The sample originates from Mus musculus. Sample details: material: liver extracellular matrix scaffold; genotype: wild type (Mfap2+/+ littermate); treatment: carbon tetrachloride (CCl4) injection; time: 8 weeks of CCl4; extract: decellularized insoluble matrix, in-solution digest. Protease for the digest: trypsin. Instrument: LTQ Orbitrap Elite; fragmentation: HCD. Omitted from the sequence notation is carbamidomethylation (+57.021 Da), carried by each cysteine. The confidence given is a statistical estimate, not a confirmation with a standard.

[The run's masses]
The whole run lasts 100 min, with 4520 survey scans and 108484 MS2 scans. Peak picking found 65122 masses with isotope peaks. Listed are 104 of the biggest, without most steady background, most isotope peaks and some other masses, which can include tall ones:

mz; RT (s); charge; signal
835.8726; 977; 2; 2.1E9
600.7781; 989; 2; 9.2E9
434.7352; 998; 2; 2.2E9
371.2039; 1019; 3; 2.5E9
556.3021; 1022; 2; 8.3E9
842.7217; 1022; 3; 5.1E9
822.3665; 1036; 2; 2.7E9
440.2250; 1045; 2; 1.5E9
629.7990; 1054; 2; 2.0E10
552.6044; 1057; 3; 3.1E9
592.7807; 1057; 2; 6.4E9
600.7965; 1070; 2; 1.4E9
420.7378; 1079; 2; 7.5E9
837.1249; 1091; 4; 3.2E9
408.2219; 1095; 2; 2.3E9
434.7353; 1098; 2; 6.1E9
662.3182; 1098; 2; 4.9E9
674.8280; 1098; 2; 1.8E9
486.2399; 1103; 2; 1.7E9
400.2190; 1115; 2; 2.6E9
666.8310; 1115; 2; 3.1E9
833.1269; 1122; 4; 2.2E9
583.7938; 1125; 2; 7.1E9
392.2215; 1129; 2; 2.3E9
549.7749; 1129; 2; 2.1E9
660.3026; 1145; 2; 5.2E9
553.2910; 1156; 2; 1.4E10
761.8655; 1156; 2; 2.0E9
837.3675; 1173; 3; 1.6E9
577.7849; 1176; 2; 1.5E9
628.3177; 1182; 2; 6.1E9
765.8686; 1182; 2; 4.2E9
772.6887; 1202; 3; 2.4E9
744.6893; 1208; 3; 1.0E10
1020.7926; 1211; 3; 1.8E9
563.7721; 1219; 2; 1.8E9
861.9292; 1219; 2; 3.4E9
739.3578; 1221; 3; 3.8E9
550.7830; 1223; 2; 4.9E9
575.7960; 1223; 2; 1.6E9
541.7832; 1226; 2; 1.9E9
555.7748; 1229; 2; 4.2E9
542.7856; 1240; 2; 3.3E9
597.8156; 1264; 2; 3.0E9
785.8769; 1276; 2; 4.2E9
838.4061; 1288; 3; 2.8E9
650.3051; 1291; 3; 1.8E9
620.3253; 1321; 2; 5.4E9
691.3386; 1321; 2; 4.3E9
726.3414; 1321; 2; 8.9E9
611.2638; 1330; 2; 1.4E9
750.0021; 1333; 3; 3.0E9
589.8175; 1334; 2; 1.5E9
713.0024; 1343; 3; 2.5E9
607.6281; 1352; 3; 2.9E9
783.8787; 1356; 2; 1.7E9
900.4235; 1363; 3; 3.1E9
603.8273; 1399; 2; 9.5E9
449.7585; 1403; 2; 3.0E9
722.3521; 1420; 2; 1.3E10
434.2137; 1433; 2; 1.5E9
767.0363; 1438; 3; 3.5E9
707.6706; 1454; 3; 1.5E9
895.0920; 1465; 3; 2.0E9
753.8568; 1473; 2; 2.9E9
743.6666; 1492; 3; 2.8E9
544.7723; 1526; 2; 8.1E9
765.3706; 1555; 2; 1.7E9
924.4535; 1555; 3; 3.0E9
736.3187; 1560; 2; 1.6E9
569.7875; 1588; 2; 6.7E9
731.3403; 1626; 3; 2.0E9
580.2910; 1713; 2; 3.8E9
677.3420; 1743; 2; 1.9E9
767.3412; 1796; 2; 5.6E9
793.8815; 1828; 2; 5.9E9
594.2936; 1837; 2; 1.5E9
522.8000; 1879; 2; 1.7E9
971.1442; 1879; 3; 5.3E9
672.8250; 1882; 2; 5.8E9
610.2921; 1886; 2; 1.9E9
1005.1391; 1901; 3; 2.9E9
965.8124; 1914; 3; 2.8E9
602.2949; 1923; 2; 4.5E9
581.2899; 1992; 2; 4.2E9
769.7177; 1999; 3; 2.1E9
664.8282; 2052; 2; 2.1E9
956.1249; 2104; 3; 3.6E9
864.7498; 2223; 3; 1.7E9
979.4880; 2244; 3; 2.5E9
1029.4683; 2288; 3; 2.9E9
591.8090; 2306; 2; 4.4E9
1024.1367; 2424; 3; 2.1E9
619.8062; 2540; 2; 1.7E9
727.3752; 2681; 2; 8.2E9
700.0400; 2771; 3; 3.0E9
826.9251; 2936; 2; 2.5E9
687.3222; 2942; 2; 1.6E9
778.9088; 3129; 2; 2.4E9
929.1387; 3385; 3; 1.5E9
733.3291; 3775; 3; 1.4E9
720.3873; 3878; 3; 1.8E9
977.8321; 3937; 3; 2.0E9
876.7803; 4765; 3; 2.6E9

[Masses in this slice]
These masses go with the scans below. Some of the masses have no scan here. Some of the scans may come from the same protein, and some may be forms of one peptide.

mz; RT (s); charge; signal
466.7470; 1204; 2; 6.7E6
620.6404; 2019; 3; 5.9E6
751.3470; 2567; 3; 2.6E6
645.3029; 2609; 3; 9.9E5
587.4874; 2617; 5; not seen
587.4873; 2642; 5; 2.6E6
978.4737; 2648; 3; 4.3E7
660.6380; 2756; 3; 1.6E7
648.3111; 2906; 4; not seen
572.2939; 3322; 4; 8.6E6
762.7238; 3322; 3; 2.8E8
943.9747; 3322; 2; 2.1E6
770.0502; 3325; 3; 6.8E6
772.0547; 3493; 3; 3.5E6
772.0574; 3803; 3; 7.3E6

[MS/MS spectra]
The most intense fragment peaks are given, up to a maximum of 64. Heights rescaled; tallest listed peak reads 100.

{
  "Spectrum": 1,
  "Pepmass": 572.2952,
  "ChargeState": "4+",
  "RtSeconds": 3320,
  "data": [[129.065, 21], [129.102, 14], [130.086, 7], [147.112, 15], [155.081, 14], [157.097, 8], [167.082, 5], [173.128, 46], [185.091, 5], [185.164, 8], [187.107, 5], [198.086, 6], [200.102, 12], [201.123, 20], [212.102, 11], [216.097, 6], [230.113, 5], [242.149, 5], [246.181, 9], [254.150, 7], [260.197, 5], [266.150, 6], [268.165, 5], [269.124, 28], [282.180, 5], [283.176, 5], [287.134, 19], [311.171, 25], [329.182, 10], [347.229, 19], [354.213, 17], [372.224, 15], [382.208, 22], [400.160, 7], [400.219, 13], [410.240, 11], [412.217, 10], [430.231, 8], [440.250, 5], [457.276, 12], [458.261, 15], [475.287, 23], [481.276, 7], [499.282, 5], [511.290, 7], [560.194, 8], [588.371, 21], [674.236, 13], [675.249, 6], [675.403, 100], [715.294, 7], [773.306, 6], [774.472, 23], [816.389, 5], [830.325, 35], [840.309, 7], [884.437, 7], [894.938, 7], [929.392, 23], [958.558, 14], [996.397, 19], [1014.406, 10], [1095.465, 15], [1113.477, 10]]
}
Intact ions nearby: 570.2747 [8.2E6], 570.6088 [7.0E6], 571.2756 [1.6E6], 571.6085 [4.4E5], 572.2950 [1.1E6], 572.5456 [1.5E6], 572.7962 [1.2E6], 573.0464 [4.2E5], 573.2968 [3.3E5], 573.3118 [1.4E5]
Identified fragments: 129.065 -> b2; 129.102 -> y1-H2O; 130.086 -> y1-NH3; 147.112 -> y1; 157.097 -> int(VG); 167.082 -> int(PS-H2O); 173.128 -> int(SI-CO); 185.091 -> int(PS); 187.107 -> int(SV); 198.086 -> int(GAS-H2O); 200.102 -> b3; 201.123 -> int(SI); 212.102 -> int(QT-H2O); 216.097 -> int(GAS); 230.113 -> int(QT); 242.149 -> int(LQ); 246.181 -> y2; 269.124 -> b4-H2O; 287.134 -> b4; 311.171 -> int(SLQ-H2O); 329.182 -> int(SLQ); 347.229 -> y3; 372.224 -> a5; 382.208 -> b5-H2O; 400.160 -> int(HFD); 400.219 -> b5; 430.231 -> int(SLQT); 457.276 -> y4-H2O; 458.261 -> y4-NH3; 475.287 -> y4; 481.276 -> b6-H2O; 499.282 -> b6; 560.194 -> int(CHFD); 588.371 -> y5; 675.403 -> y6; 774.472 -> y7; 816.389 -> y14++; 958.558 -> y9
What it could be:
1. AGASIVGVNCHFDPSVSLQTVK: secure, 99%
Source protein: Betaine--homocysteine S-methyltransferase 1 (Bhmt, O35490)

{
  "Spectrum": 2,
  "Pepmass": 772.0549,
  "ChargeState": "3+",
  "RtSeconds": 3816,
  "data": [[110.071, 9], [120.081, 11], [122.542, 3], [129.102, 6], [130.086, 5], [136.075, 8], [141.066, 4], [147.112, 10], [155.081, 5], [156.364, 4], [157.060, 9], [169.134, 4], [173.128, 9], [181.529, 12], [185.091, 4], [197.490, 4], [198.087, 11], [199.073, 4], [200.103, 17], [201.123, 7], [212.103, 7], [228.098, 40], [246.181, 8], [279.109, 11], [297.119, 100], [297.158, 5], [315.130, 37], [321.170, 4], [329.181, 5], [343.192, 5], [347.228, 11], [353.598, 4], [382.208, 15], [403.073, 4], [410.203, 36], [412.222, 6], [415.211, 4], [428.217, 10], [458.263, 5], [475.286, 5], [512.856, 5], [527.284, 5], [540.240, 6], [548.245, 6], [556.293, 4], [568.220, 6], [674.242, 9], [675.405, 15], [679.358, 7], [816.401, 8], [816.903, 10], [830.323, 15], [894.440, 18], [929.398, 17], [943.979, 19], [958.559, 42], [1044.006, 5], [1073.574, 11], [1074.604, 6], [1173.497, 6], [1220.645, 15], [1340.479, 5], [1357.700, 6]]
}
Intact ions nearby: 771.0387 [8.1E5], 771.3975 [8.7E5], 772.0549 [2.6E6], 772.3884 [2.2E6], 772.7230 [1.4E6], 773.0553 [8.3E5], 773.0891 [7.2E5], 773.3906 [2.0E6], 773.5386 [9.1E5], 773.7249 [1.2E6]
Compared with scan 1, the neutral mass is about 27.99 Da heavier. The peaks in common include scan 1's y1, y2, y3, y4, y6, y9 and y14++. Shifted by that mass: scan 1's b2 to 157.060, b3 to 228.098, b4 to 315.130, b5 to 428.217, b6 to 527.284.
Identified fragments: 110.071 -> immonium H; 120.081 -> immonium F; 129.102 -> y1-H2O; 130.086 -> y1-NH3; 147.112 -> y1; 157.060 -> b2; 173.128 -> int(SI-CO); 185.091 -> int(PS); 200.103 -> a3; 201.123 -> int(SI); 228.098 -> b3; 246.181 -> y2; 297.119 -> b4-H2O; 315.130 -> b4; 329.181 -> int(SLQ); 347.228 -> y3; 410.203 -> b5-H2O; 428.217 -> b5; 458.263 -> y4-NH3; 475.286 -> y4; 527.284 -> b6; 675.405 -> y6; 679.358 -> y12++; 816.401 -> y14++; 816.903 -> y14++ isotope; 894.440 -> y16++; 943.979 -> y17++; 958.559 -> y9; 1073.574 -> y10; 1220.645 -> y11; 1357.700 -> y12
What it could be:
1. (fo)-AGASIVGVNCHFDPSVSLQTVK: probable, 90%
Source protein: Betaine--homocysteine S-methyltransferase 1 (Bhmt, O35490)

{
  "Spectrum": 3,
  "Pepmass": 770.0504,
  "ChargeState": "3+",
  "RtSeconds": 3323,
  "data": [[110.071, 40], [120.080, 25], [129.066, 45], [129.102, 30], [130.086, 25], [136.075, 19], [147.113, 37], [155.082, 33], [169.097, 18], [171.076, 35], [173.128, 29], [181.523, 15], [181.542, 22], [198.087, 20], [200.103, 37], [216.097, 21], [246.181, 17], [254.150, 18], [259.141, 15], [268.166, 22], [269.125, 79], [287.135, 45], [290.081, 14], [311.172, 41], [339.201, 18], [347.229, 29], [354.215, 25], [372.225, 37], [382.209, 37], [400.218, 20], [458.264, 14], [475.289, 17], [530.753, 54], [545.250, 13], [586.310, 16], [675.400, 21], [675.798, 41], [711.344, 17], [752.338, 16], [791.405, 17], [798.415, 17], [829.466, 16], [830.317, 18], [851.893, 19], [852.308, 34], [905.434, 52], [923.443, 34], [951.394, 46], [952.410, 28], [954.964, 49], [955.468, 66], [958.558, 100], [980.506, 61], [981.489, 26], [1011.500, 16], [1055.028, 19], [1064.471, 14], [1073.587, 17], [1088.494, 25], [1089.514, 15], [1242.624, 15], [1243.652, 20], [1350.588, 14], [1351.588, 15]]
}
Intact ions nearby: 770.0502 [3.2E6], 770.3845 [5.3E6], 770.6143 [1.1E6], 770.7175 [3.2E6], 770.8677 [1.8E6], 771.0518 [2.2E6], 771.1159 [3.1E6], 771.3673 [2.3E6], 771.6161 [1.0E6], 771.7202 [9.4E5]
Identified fragments: no ion series assigned
What it could be: no reliable match

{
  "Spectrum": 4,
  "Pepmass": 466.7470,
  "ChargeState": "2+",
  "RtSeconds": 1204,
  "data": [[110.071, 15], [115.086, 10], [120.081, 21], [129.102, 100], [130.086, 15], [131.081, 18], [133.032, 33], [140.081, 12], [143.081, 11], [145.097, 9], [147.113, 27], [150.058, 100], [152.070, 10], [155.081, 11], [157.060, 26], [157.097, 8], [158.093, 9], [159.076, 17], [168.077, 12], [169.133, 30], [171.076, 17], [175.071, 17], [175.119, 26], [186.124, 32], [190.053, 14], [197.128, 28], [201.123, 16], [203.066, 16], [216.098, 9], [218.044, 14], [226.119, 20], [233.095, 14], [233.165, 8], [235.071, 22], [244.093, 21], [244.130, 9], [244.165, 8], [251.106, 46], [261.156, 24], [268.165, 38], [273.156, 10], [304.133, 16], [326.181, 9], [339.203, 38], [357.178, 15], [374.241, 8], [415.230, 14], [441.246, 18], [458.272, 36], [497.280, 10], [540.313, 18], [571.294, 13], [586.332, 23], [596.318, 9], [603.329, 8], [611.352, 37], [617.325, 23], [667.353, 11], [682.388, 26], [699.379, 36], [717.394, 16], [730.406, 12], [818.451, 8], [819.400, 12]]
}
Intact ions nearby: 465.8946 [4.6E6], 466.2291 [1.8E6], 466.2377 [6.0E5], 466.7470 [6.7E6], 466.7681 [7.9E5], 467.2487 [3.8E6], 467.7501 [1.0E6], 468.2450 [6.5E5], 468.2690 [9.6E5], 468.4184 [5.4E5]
Identified fragments: 131.081 -> a2; 150.058 -> y1; 159.076 -> b2; 216.098 -> b3; 226.119 -> int(AAT-H2O); 233.095 -> y2-H2O; 244.130 -> int(AAT); 251.106 -> y2; 268.165 -> int(PVA); 273.156 -> int(SGK); 304.133 -> y3-H2O; 326.181 -> b4-H2O; 339.203 -> int(PVAA); 441.246 -> b5; 540.313 -> b6; 571.294 -> y6-H2O; 611.352 -> b7; 682.388 -> b8; 699.379 -> y7-H2O; 717.394 -> y7
What it could be:
1. ASGKPVAATM: secure, 99%
Source protein: Betaine--homocysteine S-methyltransferase 1 (Bhmt, O35490)

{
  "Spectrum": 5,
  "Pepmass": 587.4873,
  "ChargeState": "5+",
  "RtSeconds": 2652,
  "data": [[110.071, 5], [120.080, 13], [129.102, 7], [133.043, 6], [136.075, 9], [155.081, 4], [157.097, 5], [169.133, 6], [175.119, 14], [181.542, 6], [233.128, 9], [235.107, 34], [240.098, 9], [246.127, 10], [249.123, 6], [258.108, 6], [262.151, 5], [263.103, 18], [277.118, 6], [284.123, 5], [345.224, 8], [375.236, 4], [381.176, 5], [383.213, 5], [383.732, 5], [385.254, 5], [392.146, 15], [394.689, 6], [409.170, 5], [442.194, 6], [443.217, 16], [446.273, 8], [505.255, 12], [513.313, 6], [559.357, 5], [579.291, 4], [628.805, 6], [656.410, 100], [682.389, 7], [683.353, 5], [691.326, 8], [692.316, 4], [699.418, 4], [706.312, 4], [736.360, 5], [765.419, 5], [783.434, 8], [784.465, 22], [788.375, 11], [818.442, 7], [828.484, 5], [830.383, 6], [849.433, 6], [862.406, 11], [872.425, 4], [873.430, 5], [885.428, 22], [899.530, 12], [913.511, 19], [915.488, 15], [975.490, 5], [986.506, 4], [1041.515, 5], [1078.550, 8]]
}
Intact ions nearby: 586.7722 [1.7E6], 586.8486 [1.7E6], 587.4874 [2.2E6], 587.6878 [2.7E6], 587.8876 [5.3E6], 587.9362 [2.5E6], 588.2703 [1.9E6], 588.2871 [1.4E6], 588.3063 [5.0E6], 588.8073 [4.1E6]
Identified fragments: 110.071 -> immonium H; 133.043 -> immonium C(cam); 175.119 -> y1; 262.151 -> b6-NH3++; 284.123 -> int(GPE); 345.224 -> y3; 381.176 -> int(PPGE); 383.213 -> b9-H2O++; 394.689 -> y7++; 443.217 -> y8++; 505.255 -> y4; 682.389 -> b8; 691.326 -> y6; 765.419 -> b9-H2O; 783.434 -> b9; 788.375 -> y7; 885.428 -> y8; 1041.515 -> y10
What it could be:
1. ASGKPVAATMCIGPEGDLHGVPPGECAVR: probable, 90%
Source protein: Betaine--homocysteine S-methyltransferase 1 (Bhmt, O35490)

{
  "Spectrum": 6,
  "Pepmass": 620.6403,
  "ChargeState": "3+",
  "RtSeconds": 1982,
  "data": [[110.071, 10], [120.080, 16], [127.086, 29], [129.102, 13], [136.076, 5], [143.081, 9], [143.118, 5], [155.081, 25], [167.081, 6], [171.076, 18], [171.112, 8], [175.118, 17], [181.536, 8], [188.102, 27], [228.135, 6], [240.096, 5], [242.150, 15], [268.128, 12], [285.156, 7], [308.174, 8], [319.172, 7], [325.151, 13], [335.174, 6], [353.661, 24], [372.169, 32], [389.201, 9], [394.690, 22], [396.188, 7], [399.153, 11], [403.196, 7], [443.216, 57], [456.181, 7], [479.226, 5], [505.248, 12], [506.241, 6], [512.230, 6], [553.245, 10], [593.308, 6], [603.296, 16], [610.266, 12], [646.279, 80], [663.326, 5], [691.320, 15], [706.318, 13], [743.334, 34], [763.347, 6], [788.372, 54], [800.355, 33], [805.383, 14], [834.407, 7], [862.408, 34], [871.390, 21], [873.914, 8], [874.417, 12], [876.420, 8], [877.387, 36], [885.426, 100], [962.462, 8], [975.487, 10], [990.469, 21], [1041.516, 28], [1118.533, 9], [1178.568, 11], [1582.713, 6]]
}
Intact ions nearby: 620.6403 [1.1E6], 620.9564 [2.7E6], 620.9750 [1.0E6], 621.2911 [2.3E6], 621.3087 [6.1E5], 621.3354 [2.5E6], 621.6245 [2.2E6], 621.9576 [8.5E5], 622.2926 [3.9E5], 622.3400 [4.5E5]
Against scan 5, the neutral mass is about 1073.50 Da lighter. Shared peaks include scan 5's y1, y4, y6, y7, y7++, y8, y8++ and y10.
Identified fragments: 110.071 -> immonium H; 143.118 -> a2; 171.112 -> b2; 175.118 -> y1; 308.174 -> int(LHG); 394.690 -> y7++; 399.153 -> int(PEGD); 443.216 -> y8++; 505.248 -> y4; 691.320 -> y6; 788.372 -> y7; 834.407 -> b17-H2O++; 873.914 -> y17++; 874.417 -> y17++ isotope; 876.420 -> b9; 885.426 -> y8; 975.487 -> b10; 1041.516 -> y10; 1178.568 -> y11
What it could be:
1. IGPEGDLHGVPPGECAVR: secure, 99%
Source protein: Betaine--homocysteine S-methyltransferase 1 (Bhmt, O35490)

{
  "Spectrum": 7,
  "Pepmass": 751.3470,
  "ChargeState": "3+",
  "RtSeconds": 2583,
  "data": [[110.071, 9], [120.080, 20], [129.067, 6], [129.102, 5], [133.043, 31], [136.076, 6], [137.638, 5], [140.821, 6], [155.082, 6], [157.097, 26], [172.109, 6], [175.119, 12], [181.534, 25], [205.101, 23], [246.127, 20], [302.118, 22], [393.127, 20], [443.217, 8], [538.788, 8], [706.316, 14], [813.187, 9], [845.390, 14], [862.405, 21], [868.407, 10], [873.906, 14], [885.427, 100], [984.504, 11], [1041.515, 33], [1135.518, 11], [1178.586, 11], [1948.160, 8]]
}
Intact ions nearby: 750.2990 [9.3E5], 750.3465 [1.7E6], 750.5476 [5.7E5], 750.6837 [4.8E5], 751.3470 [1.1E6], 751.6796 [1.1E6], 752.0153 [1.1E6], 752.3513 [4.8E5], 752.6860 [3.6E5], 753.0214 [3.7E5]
Compared with scan 6, the neutral mass is about 392.12 Da heavier. The peaks in common include scan 6's y1, y8, y8++, y10 and y11.
Identified fragments: 110.071 -> immonium H; 129.102 -> int(GV-CO); 133.043 -> immonium C(cam); 155.082 -> int(GP); 157.097 -> int(GV); 175.119 -> y1; 205.101 -> a2; 393.127 -> b3; 443.217 -> y8++; 868.407 -> y8-NH3; 885.427 -> y8; 984.504 -> y9; 1041.515 -> y10; 1178.586 -> y11
What it could be:
1. TMCIGPEGDLHGVPPGECAVR: probable, 90%
Source protein: Betaine--homocysteine S-methyltransferase 1 (Bhmt, O35490)

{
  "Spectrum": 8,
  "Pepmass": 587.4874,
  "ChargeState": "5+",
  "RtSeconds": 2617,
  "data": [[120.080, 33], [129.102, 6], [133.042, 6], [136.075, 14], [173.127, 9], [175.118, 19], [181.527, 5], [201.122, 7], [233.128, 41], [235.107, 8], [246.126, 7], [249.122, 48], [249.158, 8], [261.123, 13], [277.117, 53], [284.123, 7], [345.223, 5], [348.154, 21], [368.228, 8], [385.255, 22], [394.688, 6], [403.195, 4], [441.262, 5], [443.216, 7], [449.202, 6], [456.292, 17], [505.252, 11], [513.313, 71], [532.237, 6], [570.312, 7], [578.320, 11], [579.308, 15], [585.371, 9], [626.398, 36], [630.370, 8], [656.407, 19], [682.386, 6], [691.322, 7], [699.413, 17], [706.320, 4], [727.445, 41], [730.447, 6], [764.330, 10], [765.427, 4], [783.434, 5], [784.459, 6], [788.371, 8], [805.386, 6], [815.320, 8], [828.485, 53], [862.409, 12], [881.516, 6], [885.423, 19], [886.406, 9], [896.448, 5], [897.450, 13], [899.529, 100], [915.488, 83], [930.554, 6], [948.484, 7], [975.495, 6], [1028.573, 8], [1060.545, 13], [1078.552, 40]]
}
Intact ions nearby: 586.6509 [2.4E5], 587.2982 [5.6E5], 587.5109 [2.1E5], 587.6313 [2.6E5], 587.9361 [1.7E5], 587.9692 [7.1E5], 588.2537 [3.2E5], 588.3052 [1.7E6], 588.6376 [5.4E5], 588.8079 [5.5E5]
Same precursor as scan 5. Shared peaks include that scan's y1, y3, y4, y6, y7, y7++, y8 and y8++.
Identified fragments: 133.042 -> immonium C(cam); 175.118 -> y1; 345.223 -> y3; 394.688 -> y7++; 443.216 -> y8++; 505.252 -> y4; 682.386 -> b8; 691.322 -> y6; 765.427 -> b9-H2O; 783.434 -> b9; 788.371 -> y7; 885.423 -> y8; 897.450 -> b10-NH3
What it could be:
1. ASGKPVAATMCIGPEGDLHGVPPGECAVR: probable, 90%
Source protein: Betaine--homocysteine S-methyltransferase 1 (Bhmt, O35490)
Probable second peptide in the scan: FEATTLGPALR/2 at m/z 588.32, with 277.117 -> b2; 348.154 -> b3; 449.202 -> b4; 456.292 -> y4; 513.313 -> y5; 626.398 -> y6; 727.445 -> y7; 899.529 -> y9; 1028.573 -> y10

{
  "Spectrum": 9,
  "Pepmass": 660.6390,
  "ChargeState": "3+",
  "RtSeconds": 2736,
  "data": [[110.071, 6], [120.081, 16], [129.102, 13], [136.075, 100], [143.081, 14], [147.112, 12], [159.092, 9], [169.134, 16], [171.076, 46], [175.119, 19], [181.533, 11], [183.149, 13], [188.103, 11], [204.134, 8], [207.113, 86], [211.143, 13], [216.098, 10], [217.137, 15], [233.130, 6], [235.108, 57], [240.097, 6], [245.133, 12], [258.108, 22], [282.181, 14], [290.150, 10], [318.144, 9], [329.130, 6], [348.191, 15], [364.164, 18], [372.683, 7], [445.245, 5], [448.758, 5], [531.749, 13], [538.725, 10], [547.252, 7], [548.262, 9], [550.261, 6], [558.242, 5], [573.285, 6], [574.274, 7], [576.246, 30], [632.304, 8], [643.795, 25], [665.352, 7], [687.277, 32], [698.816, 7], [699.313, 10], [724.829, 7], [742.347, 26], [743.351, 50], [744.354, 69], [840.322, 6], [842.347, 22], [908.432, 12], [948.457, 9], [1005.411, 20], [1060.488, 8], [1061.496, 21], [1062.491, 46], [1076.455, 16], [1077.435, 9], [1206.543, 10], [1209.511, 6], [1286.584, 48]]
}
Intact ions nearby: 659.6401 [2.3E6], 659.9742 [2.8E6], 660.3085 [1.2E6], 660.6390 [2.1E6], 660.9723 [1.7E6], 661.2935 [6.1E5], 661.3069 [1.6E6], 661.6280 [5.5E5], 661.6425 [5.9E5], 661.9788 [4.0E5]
Identified fragments: 110.071 -> immonium H; 129.102 -> y1-H2O; 136.075 -> immonium Y; 147.112 -> y1; 183.149 -> int(PL-CO); 188.103 -> int(SQ-CO); 204.134 -> y2; 207.113 -> a2; 211.143 -> int(PL); 216.098 -> int(SQ); 217.137 -> int(LM-CO); 235.108 -> b2; 240.097 -> y4++; 245.133 -> int(LM); 282.181 -> int(PLA); 348.191 -> b3; 364.164 -> y3; 445.245 -> int(PLAY); 538.725 -> y9++; 548.262 -> b5-H2O; 558.242 -> y5-H2O; 576.246 -> y5; 643.795 -> y11++; 687.277 -> y6-H2O; 698.816 -> y12-H2O++; 699.313 -> y12-NH3++; 742.347 -> b13-H2O++; 842.347 -> y7; 1005.411 -> y8; 1076.455 -> y9; 1286.584 -> y11
What it could be:
1. AYLMSQPLAYHT(fo)PDCGK: probable, 90%
Source protein: Betaine--homocysteine S-methyltransferase 1 (Bhmt, O35490)

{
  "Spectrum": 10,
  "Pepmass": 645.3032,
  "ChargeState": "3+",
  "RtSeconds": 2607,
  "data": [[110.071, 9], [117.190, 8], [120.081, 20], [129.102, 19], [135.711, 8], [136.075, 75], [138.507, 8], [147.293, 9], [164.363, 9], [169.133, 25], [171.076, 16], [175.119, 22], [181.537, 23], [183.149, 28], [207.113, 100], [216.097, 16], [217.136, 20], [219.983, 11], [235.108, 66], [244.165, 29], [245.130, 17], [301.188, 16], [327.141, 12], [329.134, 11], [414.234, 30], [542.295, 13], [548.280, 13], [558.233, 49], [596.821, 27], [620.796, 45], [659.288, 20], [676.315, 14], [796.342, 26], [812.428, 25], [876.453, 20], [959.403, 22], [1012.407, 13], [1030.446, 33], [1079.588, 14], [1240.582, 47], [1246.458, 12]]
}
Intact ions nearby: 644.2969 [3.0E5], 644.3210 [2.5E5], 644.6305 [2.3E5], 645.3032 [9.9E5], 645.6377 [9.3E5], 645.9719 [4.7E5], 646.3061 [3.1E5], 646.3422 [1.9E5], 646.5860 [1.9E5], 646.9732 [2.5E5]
Identified fragments: 110.071 -> immonium H; 129.102 -> y1-H2O; 136.075 -> immonium Y; 207.113 -> a2; 216.097 -> int(SQ); 235.108 -> b2; 558.233 -> y5; 620.796 -> y11++; 659.288 -> y6; 676.315 -> b6-H2O; 796.342 -> y7; 959.403 -> y8; 1030.446 -> y9; 1240.582 -> y11
What it could be:
1. AYLMSQPLAYHTPD(-h2o)CGK: outside chance, 35%
2. none of these: favoured, 65%
Source protein: Betaine--homocysteine S-methyltransferase 1 (Bhmt, O35490), if the peptide is right

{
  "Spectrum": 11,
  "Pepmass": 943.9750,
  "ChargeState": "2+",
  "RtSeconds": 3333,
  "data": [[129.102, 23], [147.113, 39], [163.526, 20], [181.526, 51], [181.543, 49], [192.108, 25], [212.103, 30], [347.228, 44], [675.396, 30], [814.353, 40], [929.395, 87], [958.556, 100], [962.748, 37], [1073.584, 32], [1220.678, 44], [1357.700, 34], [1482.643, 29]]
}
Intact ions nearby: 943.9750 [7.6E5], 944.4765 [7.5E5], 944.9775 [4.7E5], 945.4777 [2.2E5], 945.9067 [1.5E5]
Compared with scan 1, this peptide measures about 399.22 Da lighter. The two peak together, so the shorter may have broken off the longer in the ion source. Recurring here: scan 1's y1, y3, y6 and y9.
Identified fragments: 129.102 -> a2; 147.113 -> y1; 347.228 -> y3; 675.396 -> y6; 814.353 -> b7; 929.395 -> b8; 958.556 -> y9; 1073.584 -> y10; 1357.700 -> y12
What it could be:
1. VGVNCHFDPSVSLQTVK: probable, 90%
Source protein: Betaine--homocysteine S-methyltransferase 1 (Bhmt, O35490)

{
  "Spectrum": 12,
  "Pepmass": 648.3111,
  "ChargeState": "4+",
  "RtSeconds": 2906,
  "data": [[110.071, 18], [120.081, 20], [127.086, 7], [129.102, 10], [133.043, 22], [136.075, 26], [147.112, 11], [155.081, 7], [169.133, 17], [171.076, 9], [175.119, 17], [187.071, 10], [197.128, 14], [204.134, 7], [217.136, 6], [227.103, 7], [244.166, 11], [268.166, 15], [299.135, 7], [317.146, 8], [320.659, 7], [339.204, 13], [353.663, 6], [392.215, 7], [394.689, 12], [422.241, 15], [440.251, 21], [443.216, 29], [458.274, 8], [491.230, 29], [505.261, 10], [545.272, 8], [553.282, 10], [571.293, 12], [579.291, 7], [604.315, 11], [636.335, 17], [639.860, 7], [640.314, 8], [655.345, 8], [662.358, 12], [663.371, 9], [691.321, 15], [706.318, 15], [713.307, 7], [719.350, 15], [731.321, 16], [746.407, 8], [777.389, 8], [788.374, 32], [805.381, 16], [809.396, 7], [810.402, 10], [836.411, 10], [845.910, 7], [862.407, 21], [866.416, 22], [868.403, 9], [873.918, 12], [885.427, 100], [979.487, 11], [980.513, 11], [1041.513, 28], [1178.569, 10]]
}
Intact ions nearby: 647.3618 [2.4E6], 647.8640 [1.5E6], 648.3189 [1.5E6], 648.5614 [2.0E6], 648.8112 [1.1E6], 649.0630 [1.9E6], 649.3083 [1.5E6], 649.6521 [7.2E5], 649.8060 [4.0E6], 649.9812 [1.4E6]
Compared with scan 7, this peptide measures about 338.20 Da heavier. Recurring here: scan 7's y1, y8, y8++, y10 and y11. Moved by the same mass: scan 7's b3 to 731.321 (b7 here).
Identified fragments: 110.071 -> immonium H; 127.086 -> int(GP-CO); 133.043 -> immonium C(cam); 155.081 -> int(GP); 169.133 -> a2; 175.119 -> y1; 187.071 -> int(EG); 197.128 -> b2; 227.103 -> int(PE); 268.166 -> b3; 339.204 -> b4; 394.689 -> y7++; 422.241 -> b5-H2O; 440.251 -> b5; 443.216 -> y8++; 505.261 -> y4; 553.282 -> b6-H2O; 571.293 -> b6; 691.321 -> y6; 713.307 -> b7-H2O; 731.321 -> b7; 788.374 -> y7; 836.411 -> y16-H2O++; 868.403 -> y8-NH3; 873.918 -> y17++; 885.427 -> y8; 1041.513 -> y10; 1178.569 -> y11
What it could be:
1. PVAATMCIGPEGDLHGVPPGECAVR: secure, 99%
Source protein: Betaine--homocysteine S-methyltransferase 1 (Bhmt, O35490)

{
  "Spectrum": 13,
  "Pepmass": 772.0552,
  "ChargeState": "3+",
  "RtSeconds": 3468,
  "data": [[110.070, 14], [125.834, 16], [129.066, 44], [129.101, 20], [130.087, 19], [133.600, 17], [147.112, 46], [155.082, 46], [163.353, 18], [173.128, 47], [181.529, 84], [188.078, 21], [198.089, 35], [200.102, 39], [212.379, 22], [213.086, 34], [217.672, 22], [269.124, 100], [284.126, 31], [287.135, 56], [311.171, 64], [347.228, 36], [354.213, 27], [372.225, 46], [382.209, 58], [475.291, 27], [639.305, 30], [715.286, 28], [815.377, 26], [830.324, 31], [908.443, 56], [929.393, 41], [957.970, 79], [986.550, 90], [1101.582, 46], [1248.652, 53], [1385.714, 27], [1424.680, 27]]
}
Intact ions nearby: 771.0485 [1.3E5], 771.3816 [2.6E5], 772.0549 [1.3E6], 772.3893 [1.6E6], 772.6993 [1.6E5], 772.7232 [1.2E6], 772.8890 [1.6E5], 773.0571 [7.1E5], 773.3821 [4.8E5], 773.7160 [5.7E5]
Identified fragments: 110.070 -> immonium H; 129.066 -> b2; 129.101 -> y1-H2O; 130.087 -> y1-NH3; 147.112 -> y1; 200.102 -> b3; 213.086 -> int(DP); 269.124 -> b4-H2O; 287.135 -> b4; 347.228 -> y3; 382.209 -> b5-H2O; 475.291 -> y4; 908.443 -> y16++; 957.970 -> y17++; 986.550 -> y9; 1101.582 -> y10; 1248.652 -> y11; 1385.714 -> y12
What it could be:
1. AGASIVGVNCHFDPS(fo)VSLQTVK: uncertain, 45%
2. AGASIVGVNCHFDPSVS(fo)LQTVK: uncertain, 45%
3. none of these: outside chance, 10%
These differ only in where the modification sits.
Source protein: Betaine--homocysteine S-methyltransferase 1 (Bhmt, O35490)

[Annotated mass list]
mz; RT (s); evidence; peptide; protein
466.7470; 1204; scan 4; ASGKPVAATM; Bhmt
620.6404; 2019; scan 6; IGPEGDLHGVPPGECAVR; Bhmt
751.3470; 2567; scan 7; TMCIGPEGDLHGVPPGECAVR; Bhmt
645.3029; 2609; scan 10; AYLMSQPLAYHTPD(-h2o)CGK (only a guess); Bhmt, if the peptide is right
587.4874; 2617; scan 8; ASGKPVAATMCIGPEGDLHGVPPGECAVR; Bhmt
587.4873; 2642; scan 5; ASGKPVAATMCIGPEGDLHGVPPGECAVR; Bhmt
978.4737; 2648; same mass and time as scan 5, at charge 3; ASGKPVAATMCIGPEGDLHGVPPGECAVR; Bhmt
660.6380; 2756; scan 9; AYLMSQPLAYHT(fo)PDCGK; Bhmt
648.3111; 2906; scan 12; PVAATMCIGPEGDLHGVPPGECAVR; Bhmt
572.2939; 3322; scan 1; AGASIVGVNCHFDPSVSLQTVK; Bhmt
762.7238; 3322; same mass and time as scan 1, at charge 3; AGASIVGVNCHFDPSVSLQTVK; Bhmt
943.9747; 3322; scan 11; VGVNCHFDPSVSLQTVK; Bhmt
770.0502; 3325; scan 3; not assigned; -
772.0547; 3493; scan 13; AGASIVGVNCHFDPS(fo)VSLQTVK (site uncertain); Bhmt
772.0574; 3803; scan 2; (fo)-AGASIVGVNCHFDPSVSLQTVK; Bhmt

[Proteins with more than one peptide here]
- Scans 1, 2, 4, 5, 6, 7, 8, 9, 11, 12 and 13: 8 peptides of Betaine--homocysteine S-methyltransferase 1 (Bhmt, O35490). These scans cover residues 176-204, 208-229 and 242-258 of its 407 residues. Scan 10 may belong here too.